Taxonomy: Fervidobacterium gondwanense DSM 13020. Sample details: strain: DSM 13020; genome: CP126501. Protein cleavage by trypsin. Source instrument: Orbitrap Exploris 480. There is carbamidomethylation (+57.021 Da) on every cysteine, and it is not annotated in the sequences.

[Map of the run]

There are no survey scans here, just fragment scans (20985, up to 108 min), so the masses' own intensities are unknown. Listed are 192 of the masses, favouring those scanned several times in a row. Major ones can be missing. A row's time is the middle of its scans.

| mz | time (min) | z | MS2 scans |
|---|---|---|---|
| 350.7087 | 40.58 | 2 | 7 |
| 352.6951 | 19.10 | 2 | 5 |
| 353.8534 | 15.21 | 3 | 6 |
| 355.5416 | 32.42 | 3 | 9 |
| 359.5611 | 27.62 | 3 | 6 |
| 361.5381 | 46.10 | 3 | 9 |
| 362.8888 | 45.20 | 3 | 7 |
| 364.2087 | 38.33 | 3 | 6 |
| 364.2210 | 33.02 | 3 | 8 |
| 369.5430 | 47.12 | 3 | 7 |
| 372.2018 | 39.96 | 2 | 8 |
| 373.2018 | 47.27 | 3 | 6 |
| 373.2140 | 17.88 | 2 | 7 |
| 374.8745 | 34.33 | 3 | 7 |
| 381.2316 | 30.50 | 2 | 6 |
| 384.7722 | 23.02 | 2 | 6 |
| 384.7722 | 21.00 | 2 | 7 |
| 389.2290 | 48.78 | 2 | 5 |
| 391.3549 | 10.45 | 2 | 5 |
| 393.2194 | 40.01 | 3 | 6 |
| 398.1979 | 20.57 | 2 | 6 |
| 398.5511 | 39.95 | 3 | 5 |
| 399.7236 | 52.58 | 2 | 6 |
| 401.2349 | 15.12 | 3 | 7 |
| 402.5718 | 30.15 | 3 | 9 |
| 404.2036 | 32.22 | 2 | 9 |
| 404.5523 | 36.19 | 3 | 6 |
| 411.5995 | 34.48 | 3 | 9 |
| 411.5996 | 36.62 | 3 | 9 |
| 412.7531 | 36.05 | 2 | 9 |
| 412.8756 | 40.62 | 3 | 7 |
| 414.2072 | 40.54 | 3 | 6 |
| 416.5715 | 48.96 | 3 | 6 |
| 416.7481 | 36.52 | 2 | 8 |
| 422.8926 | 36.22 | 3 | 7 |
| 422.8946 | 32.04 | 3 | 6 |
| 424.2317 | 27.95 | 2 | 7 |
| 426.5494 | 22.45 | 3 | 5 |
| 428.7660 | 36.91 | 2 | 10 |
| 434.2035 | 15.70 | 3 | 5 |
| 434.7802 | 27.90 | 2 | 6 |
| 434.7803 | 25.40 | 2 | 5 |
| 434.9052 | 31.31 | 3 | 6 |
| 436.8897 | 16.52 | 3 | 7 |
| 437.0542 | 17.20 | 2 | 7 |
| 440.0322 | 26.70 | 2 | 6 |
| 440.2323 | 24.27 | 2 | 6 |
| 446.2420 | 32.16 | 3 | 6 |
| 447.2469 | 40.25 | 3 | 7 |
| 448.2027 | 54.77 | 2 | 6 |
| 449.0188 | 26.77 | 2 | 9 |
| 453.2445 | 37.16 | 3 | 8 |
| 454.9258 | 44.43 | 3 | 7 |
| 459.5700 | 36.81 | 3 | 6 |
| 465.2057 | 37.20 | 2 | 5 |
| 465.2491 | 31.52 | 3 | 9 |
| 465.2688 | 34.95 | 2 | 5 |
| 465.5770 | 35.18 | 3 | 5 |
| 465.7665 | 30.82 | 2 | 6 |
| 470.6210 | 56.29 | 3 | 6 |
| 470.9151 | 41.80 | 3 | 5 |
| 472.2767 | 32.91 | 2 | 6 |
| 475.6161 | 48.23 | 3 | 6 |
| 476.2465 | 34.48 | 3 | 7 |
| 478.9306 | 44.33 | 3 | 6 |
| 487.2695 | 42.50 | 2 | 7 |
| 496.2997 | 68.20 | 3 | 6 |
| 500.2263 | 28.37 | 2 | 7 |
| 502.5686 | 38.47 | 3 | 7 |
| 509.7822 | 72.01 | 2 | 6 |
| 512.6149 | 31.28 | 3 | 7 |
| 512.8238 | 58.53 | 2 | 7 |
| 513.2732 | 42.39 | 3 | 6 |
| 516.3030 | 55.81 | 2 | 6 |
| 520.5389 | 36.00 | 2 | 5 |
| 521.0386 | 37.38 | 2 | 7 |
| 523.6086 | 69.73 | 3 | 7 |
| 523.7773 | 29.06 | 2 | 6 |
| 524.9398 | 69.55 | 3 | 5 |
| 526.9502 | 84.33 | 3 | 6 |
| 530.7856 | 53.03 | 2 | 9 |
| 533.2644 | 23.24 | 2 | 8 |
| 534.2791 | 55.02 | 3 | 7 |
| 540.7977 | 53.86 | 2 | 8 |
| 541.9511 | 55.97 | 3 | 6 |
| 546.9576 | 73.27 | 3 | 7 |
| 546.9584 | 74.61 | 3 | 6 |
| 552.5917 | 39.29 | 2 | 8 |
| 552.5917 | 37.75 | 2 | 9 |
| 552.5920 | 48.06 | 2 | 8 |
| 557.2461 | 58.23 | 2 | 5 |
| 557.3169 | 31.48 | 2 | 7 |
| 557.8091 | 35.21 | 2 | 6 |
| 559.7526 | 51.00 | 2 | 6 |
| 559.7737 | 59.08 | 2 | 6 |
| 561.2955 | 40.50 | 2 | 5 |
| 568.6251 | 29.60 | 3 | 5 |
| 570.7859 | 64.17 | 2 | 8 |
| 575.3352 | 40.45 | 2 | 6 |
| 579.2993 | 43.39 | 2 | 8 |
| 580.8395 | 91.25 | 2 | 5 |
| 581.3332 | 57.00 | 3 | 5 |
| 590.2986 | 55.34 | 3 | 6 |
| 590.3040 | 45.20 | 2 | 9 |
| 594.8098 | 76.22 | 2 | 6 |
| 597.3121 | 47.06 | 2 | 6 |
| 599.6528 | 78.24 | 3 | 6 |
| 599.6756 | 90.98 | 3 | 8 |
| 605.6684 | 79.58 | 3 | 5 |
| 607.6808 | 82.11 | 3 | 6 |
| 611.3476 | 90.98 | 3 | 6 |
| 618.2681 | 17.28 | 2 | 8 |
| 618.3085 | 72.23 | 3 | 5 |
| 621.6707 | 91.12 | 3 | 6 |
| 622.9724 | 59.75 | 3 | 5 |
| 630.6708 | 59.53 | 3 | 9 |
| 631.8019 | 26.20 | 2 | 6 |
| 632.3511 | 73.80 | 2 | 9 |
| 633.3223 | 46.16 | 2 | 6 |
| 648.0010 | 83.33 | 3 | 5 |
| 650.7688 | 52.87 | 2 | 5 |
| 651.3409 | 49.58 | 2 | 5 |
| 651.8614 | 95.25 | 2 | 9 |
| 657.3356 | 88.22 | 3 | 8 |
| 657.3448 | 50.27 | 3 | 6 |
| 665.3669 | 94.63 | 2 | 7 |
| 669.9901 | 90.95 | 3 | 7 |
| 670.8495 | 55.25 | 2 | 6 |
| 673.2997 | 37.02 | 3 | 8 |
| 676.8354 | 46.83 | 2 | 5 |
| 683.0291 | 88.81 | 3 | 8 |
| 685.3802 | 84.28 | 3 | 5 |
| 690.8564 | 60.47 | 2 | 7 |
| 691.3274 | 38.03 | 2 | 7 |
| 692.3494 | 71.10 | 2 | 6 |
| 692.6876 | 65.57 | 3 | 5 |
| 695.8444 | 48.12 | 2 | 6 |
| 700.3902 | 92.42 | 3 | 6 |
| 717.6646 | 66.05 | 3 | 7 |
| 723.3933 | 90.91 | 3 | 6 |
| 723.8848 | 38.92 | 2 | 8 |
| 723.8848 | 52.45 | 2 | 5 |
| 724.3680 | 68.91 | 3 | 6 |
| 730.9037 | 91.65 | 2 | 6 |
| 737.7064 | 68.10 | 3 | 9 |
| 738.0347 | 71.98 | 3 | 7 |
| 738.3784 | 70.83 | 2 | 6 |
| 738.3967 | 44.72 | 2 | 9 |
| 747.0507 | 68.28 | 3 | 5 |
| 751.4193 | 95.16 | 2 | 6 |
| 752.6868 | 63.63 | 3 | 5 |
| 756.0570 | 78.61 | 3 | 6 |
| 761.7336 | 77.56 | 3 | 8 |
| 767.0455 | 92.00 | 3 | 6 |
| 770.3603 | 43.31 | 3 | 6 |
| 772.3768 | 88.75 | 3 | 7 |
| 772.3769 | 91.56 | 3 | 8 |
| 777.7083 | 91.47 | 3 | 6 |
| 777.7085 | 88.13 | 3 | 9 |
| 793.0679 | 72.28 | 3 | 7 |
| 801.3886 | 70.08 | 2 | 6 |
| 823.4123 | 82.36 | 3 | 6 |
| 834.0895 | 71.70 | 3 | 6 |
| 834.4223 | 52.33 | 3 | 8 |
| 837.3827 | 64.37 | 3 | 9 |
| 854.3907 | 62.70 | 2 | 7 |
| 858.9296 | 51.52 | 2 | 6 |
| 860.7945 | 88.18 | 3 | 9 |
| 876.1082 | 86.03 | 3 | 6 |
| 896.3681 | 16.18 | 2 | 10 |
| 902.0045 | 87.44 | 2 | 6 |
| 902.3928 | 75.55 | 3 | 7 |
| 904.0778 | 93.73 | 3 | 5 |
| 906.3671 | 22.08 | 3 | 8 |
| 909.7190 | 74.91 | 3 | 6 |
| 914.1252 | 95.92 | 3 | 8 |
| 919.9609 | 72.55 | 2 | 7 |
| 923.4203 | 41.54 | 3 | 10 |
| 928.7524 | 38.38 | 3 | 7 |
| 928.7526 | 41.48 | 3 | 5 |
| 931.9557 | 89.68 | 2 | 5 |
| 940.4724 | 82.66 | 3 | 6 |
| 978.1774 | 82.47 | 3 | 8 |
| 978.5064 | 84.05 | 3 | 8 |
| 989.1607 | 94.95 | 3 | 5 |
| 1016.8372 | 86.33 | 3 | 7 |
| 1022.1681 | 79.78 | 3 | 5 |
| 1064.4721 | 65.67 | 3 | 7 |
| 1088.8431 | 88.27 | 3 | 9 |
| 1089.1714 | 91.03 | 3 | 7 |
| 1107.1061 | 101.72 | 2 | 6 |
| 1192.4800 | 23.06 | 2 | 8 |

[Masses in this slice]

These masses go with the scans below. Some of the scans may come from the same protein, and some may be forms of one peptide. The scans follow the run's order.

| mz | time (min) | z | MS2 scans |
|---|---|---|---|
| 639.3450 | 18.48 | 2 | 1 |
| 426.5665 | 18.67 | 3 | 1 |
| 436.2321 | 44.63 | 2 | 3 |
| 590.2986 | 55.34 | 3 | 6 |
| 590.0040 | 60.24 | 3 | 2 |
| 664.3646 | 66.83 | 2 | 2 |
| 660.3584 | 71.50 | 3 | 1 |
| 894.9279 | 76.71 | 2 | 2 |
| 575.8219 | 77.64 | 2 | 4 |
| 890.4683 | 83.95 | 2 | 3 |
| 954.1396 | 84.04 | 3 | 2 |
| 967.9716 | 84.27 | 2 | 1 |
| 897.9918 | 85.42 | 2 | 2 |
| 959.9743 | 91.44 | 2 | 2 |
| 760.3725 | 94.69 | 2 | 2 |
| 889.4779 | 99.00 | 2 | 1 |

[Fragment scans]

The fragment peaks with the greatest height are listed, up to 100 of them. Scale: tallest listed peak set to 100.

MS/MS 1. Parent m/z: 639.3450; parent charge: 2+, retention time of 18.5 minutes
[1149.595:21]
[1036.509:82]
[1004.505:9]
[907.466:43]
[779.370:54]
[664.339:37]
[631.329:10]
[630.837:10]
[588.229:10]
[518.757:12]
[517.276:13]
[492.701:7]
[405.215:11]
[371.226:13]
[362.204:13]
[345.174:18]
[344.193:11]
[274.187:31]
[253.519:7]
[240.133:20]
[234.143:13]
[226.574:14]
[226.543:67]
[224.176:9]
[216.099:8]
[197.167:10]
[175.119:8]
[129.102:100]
Marked peaks:
- y1 +R, 175.119
- y2 +V, 274.187
- y5 +GGE, 517.276
- y6 +F, 664.339
- y7 +D, 779.370
- y8 +K, 907.466
- y9 +E, 1036.509
- y9(2+), 518.757
- y10 +I, 1149.595
- b3 +KIE, 371.226
- b9, 1004.505
- b2-H2O, 224.176
- parent-NH3(2+), 630.837
Likeliest peptide: KIEKDFGGEVR (confidence 0.99)
From: Carbohydrate ABC transporter substrate-binding protein, CUT1 family (SAMN02745226_01831, A0A1M7TCI3)

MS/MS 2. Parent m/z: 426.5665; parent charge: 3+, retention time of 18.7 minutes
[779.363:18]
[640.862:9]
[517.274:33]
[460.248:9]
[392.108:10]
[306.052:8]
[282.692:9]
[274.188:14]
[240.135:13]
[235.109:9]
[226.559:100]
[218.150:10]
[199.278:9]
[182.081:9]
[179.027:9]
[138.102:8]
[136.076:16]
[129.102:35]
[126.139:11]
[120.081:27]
Same neutral mass as scan 1, at another charge and at about the same time. Recurring here: scan 1's y2, y5 and y7.
Marked peaks:
- y2 +VR, 274.188
- y4 +GE, 460.248
- y5 +G, 517.274
- y7 +DF, 779.363
- Imm-F, 120.081
Likeliest peptide: KIEKDFGGEVR (confidence 0.90)
From: Carbohydrate ABC transporter substrate-binding protein, CUT1 family (SAMN02745226_01831, A0A1M7TCI3)

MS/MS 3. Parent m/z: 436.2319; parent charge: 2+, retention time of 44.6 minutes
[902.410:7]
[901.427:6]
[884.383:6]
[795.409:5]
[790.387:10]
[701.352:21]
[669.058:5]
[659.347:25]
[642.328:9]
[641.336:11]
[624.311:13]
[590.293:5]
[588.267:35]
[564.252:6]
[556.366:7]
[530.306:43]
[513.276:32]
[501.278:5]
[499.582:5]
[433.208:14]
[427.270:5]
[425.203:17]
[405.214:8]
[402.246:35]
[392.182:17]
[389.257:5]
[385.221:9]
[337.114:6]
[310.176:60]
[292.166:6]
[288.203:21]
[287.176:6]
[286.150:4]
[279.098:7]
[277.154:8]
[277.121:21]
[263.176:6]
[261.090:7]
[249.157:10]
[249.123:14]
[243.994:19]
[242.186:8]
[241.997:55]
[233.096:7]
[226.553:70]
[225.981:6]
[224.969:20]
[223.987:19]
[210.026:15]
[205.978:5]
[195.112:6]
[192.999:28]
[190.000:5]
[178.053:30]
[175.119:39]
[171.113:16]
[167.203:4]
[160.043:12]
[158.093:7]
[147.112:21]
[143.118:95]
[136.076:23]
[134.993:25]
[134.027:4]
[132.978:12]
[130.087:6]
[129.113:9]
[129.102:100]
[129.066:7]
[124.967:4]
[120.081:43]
Marked peaks:
- y1 +K, 147.112
- y2 +Y, 310.176
- y3 +D, 425.203
- y4 +Y, 588.267
- y5 +I, 701.352
- b2 +GL, 171.113
- y1-H2O, 129.102
- y1-NH3, 130.087
- y2-H2O, 292.166
- a2, 143.118
- int. IYD, 392.182
- Imm-Y, 136.076
Likeliest peptide: GLIYDYK (confidence 0.85)
From: Carbohydrate ABC transporter substrate-binding protein, CUT1 family (SAMN02745226_01831, A0A1M7TCI3)
Another precursor seems to contribute: IKFEMEQNLR [z=3] - y1 175.119, b2 242.186, y2 288.203, b3 389.257, y3 402.246, y4 530.306, y5 659.347, y6 790.387

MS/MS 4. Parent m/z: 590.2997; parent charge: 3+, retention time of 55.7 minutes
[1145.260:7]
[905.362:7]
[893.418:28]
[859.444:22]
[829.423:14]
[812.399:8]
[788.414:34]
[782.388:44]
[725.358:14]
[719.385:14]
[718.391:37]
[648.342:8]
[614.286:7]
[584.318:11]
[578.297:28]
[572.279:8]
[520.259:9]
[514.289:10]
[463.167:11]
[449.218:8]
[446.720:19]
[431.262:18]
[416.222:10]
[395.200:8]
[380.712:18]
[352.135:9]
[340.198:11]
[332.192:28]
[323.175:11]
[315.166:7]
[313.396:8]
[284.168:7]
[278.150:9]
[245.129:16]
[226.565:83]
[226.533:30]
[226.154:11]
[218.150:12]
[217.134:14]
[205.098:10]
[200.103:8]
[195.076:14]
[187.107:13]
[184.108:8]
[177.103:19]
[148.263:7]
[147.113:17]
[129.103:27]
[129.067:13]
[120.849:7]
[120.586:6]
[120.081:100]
Marked peaks:
- y1 +K, 147.113
- y2 +A, 218.150
- y3 +N, 332.192
- y4 +V, 431.262
- y5 +M[+15.9949], 578.297
- y6 +F, 725.358
- y7 +G, 782.388
- b3 +NPK, 340.198
- b5 +PF, 584.318
- b7 +FG, 788.414
- b8 +A, 859.444
- y1-H2O, 129.103
- y3-NH3, 315.166
- y7-CH4SO, 718.391
- y8-NH3, 893.418
- b2-NH3, 195.076
- b3-NH3, 323.175
- a2, 184.108
- int. GA, 129.067
- int. FG-CO, 177.103
- int. AQ, 200.103
- int. FG, 205.098
- int. PF-CO, 217.134
- int. PK, 226.154
- int. PF, 245.129
- int. GFM[+15.9949], 352.135
- int. PFFG, 449.218
- int. PFFGA, 520.259
- Imm-F, 120.081
Likeliest peptide: NPKPFFGAQGFM[+15.9949]VNAK (confidence 0.99)
From: Carbohydrate ABC transporter substrate-binding protein, CUT1 family (SAMN02745226_01831, A0A1M7TCI3)

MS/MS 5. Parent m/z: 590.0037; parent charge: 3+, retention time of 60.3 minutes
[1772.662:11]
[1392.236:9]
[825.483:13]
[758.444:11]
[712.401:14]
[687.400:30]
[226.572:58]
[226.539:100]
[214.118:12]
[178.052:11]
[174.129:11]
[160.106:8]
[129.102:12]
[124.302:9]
Marked peaks:
- y7, 687.400
- y8 +A, 758.444
- b2 +VN, 214.118
- b7, 712.401
- b8 +L, 825.483
- y1-H2O, 129.102
Likeliest peptide: VNVKDVGLANAGAIEGLK (confidence 0.90)
From: Carbohydrate ABC transporter substrate-binding protein, CUT1 family (SAMN02745226_01831, A0A1M7TCI3)

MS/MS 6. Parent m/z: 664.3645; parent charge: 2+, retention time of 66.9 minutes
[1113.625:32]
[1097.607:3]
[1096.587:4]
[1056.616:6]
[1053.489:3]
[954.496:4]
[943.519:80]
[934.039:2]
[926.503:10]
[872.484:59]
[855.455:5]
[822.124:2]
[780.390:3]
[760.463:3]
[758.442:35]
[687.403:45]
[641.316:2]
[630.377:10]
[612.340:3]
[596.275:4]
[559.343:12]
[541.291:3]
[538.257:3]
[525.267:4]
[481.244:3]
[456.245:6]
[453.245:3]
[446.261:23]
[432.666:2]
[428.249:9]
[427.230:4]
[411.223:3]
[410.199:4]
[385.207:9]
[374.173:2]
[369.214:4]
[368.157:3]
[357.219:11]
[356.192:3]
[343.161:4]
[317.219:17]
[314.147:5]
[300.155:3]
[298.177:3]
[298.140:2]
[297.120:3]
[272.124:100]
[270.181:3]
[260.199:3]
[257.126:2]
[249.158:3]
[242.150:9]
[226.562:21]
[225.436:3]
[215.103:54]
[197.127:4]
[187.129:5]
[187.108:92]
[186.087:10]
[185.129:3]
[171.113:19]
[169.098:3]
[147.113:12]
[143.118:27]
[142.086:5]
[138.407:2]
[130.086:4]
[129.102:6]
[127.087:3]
Relative to scan 5, this peptide measures about 440.27 Da lighter. The peaks in common include that scan's y7 and y8. Moved by the same mass: that scan's b7 to 272.124 (b3 here), b8 to 385.207 (b4 here).
Marked peaks:
- y1 +K, 147.113
- y2 +L, 260.199
- y3 +G, 317.219
- y4 +E, 446.261
- y5 +I, 559.343
- y6 +A, 630.377
- y7 +G, 687.403
- y8 +A, 758.442
- y9 +N, 872.484
- y10 +A, 943.519
- y11 +L, 1056.616
- y12 +G, 1113.625
- b2 +DV, 215.103
- b3 +G, 272.124
- b4 +L, 385.207
- b5 +A, 456.245
- y1-H2O, 129.102
- y1-NH3, 130.086
- y4-H2O, 428.249
- y9-NH3, 855.455
- y10-NH3, 926.503
- y12-NH3, 1096.587
- a2, 187.108
- int. GL-CO, 143.118
- int. GL, 171.113
- int. LA, 185.129
- int. AN, 186.087
- int. GLA, 242.150
- int. ANA, 257.126
- int. VGL, 270.181
- int. IEG, 300.155
- int. ANAG, 314.147
- int. GLAN, 356.192
Likeliest peptide: DVGLANAGAIEGLK (confidence 0.99)
From: Carbohydrate ABC transporter substrate-binding protein, CUT1 family (SAMN02745226_01831, A0A1M7TCI3)

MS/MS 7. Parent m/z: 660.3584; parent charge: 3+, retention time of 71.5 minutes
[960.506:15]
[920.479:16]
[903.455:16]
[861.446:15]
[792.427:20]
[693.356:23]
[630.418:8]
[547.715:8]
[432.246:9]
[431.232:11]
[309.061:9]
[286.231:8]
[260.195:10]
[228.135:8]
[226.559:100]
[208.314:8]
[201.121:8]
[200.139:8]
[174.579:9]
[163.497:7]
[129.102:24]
Marked peaks:
- y2 +IK, 260.195
- y4 +GD, 432.246
- y6 +NF, 693.356
- y7 +V, 792.427
- y8 +Q, 920.479
- b2 +AK, 200.139
- b8, 861.446
- b8(2+), 431.232
- b9 +V, 960.506
- y1-H2O, 129.102
- y8-NH3, 903.455
- int. VQ, 228.135
Likeliest peptide: AKYGVQVDVVQVNFGDIK (confidence 0.90)
From: Carbohydrate ABC transporter substrate-binding protein, CUT1 family (SAMN02745226_01831, A0A1M7TCI3)

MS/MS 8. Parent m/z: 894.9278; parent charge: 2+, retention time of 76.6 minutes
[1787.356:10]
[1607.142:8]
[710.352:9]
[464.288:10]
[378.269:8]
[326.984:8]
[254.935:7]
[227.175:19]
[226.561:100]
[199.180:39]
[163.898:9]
Marked peaks:
- y4, 464.288
- y6 +MD, 710.352
- b2 +IL, 227.175
- a2, 199.180
Likeliest peptide: ILTSGDNYNTMDGLFK (confidence 0.60)
From: Carbohydrate ABC transporter substrate-binding protein, CUT1 family (SAMN02745226_01831, A0A1M7TCI3), if the peptide is right

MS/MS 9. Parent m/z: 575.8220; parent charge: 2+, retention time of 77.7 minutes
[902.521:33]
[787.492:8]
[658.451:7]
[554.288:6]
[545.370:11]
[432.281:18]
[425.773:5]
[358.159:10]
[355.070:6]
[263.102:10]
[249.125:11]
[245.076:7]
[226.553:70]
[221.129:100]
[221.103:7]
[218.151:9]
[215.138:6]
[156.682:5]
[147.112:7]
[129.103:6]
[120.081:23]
Marked peaks:
- y1 +K, 147.112
- y2 +A, 218.151
- y4 +TL, 432.281
- y5 +I, 545.370
- y6 +L, 658.451
- y7 +E, 787.492
- y8 +D, 902.521
- b2 +TF, 249.125
- y1-H2O, 129.103
- a2, 221.129
- int. IT, 215.138
- int. DE, 245.076
- int. FD, 263.102
- int. DEL, 358.159
- Imm-F, 120.081
Likeliest peptide: TFDELITLAK (confidence 0.99)
From: Carbohydrate ABC transporter substrate-binding protein, CUT1 family (SAMN02745226_01831, A0A1M7TCI3)

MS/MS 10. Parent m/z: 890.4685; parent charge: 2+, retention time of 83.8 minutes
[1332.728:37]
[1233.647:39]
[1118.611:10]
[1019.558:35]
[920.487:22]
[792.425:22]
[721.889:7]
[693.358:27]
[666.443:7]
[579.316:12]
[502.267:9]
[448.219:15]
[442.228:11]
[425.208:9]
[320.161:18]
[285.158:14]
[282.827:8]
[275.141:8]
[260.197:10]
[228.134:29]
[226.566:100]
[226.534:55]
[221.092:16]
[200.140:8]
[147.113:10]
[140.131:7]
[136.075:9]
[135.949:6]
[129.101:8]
Compared with scan 7, the neutral mass is about 199.13 Da lighter. Recurring here: that scan's y2, y6, y7 and y8.
Marked peaks:
- y1 +K, 147.113
- y2 +I, 260.197
- y5 +FGD, 579.316
- y6 +N, 693.358
- y7 +V, 792.425
- y8 +Q, 920.487
- y9 +V, 1019.558
- y10 +V, 1118.611
- y11 +D, 1233.647
- y12 +V, 1332.728
- b2 +YG, 221.092
- b3 +V, 320.161
- b4 +Q, 448.219
- y1-H2O, 129.101
- y13-H2O(2+), 721.889
- int. VQ-CO, 200.140
- int. VQ, 228.134
- int. GVQ, 285.158
- int. VQVD, 442.228
- Imm-Y, 136.075
Likeliest peptide: YGVQVDVVQVNFGDIK (confidence 0.99)
From: Carbohydrate ABC transporter substrate-binding protein, CUT1 family (SAMN02745226_01831, A0A1M7TCI3)

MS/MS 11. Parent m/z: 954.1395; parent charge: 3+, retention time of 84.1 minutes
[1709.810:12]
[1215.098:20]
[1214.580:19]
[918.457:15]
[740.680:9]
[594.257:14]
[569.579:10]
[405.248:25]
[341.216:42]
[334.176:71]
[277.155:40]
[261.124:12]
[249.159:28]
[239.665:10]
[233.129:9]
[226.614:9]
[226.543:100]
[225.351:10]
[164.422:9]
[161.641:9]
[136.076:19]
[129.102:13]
Marked peaks:
- y3 +PPK, 341.216
- y21(2+), 1214.580
- b2 +LY, 277.155
- b3 +G, 334.176
- y1-H2O, 129.102
- a2, 249.159
- int. PY-CO, 233.129
- int. PY, 261.124
- int. PYAFD, 594.257
- Imm-Y, 136.076
Likeliest peptide: LYGVPYAFDGPALMYNKDYVQNPPK (confidence 0.60)
From: Carbohydrate ABC transporter substrate-binding protein, CUT1 family (SAMN02745226_01831, A0A1M7TCI3), if the peptide is right

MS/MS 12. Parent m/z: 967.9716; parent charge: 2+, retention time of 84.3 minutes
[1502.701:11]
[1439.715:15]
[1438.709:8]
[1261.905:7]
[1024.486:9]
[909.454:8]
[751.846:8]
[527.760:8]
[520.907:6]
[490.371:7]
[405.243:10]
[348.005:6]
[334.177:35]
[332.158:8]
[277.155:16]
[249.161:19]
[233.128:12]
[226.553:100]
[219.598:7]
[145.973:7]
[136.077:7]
Marked peaks:
- y8, 909.454
- y9 +D, 1024.486
- y13, 1502.701
- b2 +LY, 277.155
- b3 +G, 334.177
- y13-CH4SO, 1438.709
- a2, 249.161
- Imm-Y, 136.077
Likeliest peptide: LYGVPYAFDGPALM[+15.9949]YNK (confidence 0.90)
From: Carbohydrate ABC transporter substrate-binding protein, CUT1 family (SAMN02745226_01831, A0A1M7TCI3)

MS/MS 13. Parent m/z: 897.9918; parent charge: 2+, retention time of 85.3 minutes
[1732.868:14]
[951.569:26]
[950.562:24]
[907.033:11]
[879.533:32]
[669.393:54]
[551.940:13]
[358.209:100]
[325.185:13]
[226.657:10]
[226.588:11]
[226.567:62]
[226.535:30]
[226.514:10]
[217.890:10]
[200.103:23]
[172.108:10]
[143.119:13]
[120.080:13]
Marked peaks:
- y4, 358.209
- y7 +PTL, 669.393
- y9 +PI, 879.533
- y10 +A, 950.562
- b2 +QA, 200.103
- a2, 172.108
- int. LPGG, 325.185
- Imm-F, 120.080
- y10+i, 951.569
Likeliest peptide: QAGINFDVAPIPTLPGGK (confidence 0.90)
From: Carbohydrate ABC transporter substrate-binding protein, CUT1 family (SAMN02745226_01831, A0A1M7TCI3)

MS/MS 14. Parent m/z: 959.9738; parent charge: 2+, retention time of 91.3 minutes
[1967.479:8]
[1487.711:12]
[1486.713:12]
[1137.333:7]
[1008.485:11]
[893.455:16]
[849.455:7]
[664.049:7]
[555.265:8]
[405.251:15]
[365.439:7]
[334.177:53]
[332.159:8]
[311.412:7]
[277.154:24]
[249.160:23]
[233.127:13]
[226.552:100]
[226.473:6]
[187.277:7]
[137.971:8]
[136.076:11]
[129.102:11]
Relative to scan 12, the neutral mass is about 16.00 Da lighter. The peaks in common include that scan's b2 and b3. Shifted by that mass: scan 12's y8 to 893.455, y9 to 1008.485, y13 to 1486.713.
Marked peaks:
- y4, 555.265
- y8, 893.455
- y9 +D, 1008.485
- y13, 1486.713
- b2 +LY, 277.154
- b3 +G, 334.177
- y1-H2O, 129.102
- a2, 249.160
- int. PYA, 332.159
- Imm-Y, 136.076
- y13+i, 1487.711
Likeliest peptide: LYGVPYAFDGPALMYNK (confidence 0.90)
From: Carbohydrate ABC transporter substrate-binding protein, CUT1 family (SAMN02745226_01831, A0A1M7TCI3)

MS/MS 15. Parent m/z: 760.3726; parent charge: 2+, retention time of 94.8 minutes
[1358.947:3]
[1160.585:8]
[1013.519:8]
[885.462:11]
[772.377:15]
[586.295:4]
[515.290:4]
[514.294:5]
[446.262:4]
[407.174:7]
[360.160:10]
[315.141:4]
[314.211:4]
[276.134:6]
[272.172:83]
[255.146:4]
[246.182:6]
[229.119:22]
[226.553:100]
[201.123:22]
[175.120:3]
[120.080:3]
Marked peaks:
- y1 +R, 175.120
- y2 +P, 272.172
- y5 +QAD, 586.295
- y6 +W, 772.377
- y7 +I, 885.462
- y8 +Q, 1013.519
- y9 +F, 1160.585
- b2 +DI, 229.119
- b3 +M, 360.160
- y2-NH3, 255.146
- a2, 201.123
- int. FQ, 276.134
- int. MFQ, 407.174
- Imm-F, 120.080
Likeliest peptide: DIMFQIWQADPR (confidence 0.99)
From: Carbohydrate ABC transporter substrate-binding protein, CUT1 family (SAMN02745226_01831, A0A1M7TCI3)

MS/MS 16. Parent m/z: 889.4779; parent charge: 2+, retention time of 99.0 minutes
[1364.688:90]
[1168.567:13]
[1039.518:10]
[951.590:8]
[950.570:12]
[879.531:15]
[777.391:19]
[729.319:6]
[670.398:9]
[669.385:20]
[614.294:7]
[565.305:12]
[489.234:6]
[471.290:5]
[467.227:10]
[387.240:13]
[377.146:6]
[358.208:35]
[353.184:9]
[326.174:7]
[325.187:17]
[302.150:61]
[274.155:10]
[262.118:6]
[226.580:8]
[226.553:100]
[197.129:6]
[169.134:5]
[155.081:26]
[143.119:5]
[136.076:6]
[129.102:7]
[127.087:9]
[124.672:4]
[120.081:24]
Relative to scan 13, this peptide measures about 17.03 Da lighter. The peaks in common include that scan's y4, y7, y9 and y10.
Marked peaks:
- y4, 358.208
- y5 +L, 471.290
- y7 +PT, 669.385
- y9 +PI, 879.531
- y10 +A, 950.570
- b4, 353.184
- b5 +N, 467.227
- b6 +F, 614.294
- b7 +D, 729.319
- y1-H2O, 129.102
- a2, 155.081
- a4, 325.187
- int. NFD, 377.146
- Imm-F, 120.081
Likeliest peptide: [-17.0265]-QAGINFDVAPIPTLPGGK (confidence 0.99)
From: Carbohydrate ABC transporter substrate-binding protein, CUT1 family (SAMN02745226_01831, A0A1M7TCI3)

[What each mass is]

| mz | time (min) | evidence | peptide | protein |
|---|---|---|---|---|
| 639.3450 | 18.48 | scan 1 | KIEKDFGGEVR | Carbohydrate ABC transporter substrate-binding protein, CUT1 family (A0A1M7TCI3) |
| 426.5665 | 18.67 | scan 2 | KIEKDFGGEVR | Carbohydrate ABC transporter substrate-binding protein, CUT1 family (A0A1M7TCI3) |
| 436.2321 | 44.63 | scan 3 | GLIYDYK | Carbohydrate ABC transporter substrate-binding protein, CUT1 family (A0A1M7TCI3) |
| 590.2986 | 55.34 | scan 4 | NPKPFFGAQGFM[+15.9949]VNAK | Carbohydrate ABC transporter substrate-binding protein, CUT1 family (A0A1M7TCI3) |
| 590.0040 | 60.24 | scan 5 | VNVKDVGLANAGAIEGLK | Carbohydrate ABC transporter substrate-binding protein, CUT1 family (A0A1M7TCI3) |
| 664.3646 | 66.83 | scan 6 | DVGLANAGAIEGLK | Carbohydrate ABC transporter substrate-binding protein, CUT1 family (A0A1M7TCI3) |
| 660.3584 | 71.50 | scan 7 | AKYGVQVDVVQVNFGDIK | Carbohydrate ABC transporter substrate-binding protein, CUT1 family (A0A1M7TCI3) |
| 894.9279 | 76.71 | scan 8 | ILTSGDNYNTMDGLFK (uncertain) | Carbohydrate ABC transporter substrate-binding protein, CUT1 family (A0A1M7TCI3), if the peptide is right |
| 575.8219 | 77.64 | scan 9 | TFDELITLAK | Carbohydrate ABC transporter substrate-binding protein, CUT1 family (A0A1M7TCI3) |
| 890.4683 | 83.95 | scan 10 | YGVQVDVVQVNFGDIK | Carbohydrate ABC transporter substrate-binding protein, CUT1 family (A0A1M7TCI3) |
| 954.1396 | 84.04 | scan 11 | LYGVPYAFDGPALMYNKDYVQNPPK (uncertain) | Carbohydrate ABC transporter substrate-binding protein, CUT1 family (A0A1M7TCI3), if the peptide is right |
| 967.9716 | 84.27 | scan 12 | LYGVPYAFDGPALM[+15.9949]YNK | Carbohydrate ABC transporter substrate-binding protein, CUT1 family (A0A1M7TCI3) |
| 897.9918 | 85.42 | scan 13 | QAGINFDVAPIPTLPGGK | Carbohydrate ABC transporter substrate-binding protein, CUT1 family (A0A1M7TCI3) |
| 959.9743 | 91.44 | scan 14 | LYGVPYAFDGPALMYNK | Carbohydrate ABC transporter substrate-binding protein, CUT1 family (A0A1M7TCI3) |
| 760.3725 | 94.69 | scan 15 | DIMFQIWQADPR | Carbohydrate ABC transporter substrate-binding protein, CUT1 family (A0A1M7TCI3) |
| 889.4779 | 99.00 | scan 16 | [-17.0265]-QAGINFDVAPIPTLPGGK | Carbohydrate ABC transporter substrate-binding protein, CUT1 family (A0A1M7TCI3) |

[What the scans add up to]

- Scans 1, 2, 3, 4, 5, 6, 7, 9, 10, 12, 13, 14, 15 and 16: 11 peptides of Carbohydrate ABC transporter substrate-binding protein, CUT1 family (SAMN02745226_01831, A0A1M7TCI3). These scans cover residues 45-62, 119-135, 144-171, 196-213, 257-290 and 309-320 of its 395 residues. Scans 8 and 11 may belong here too.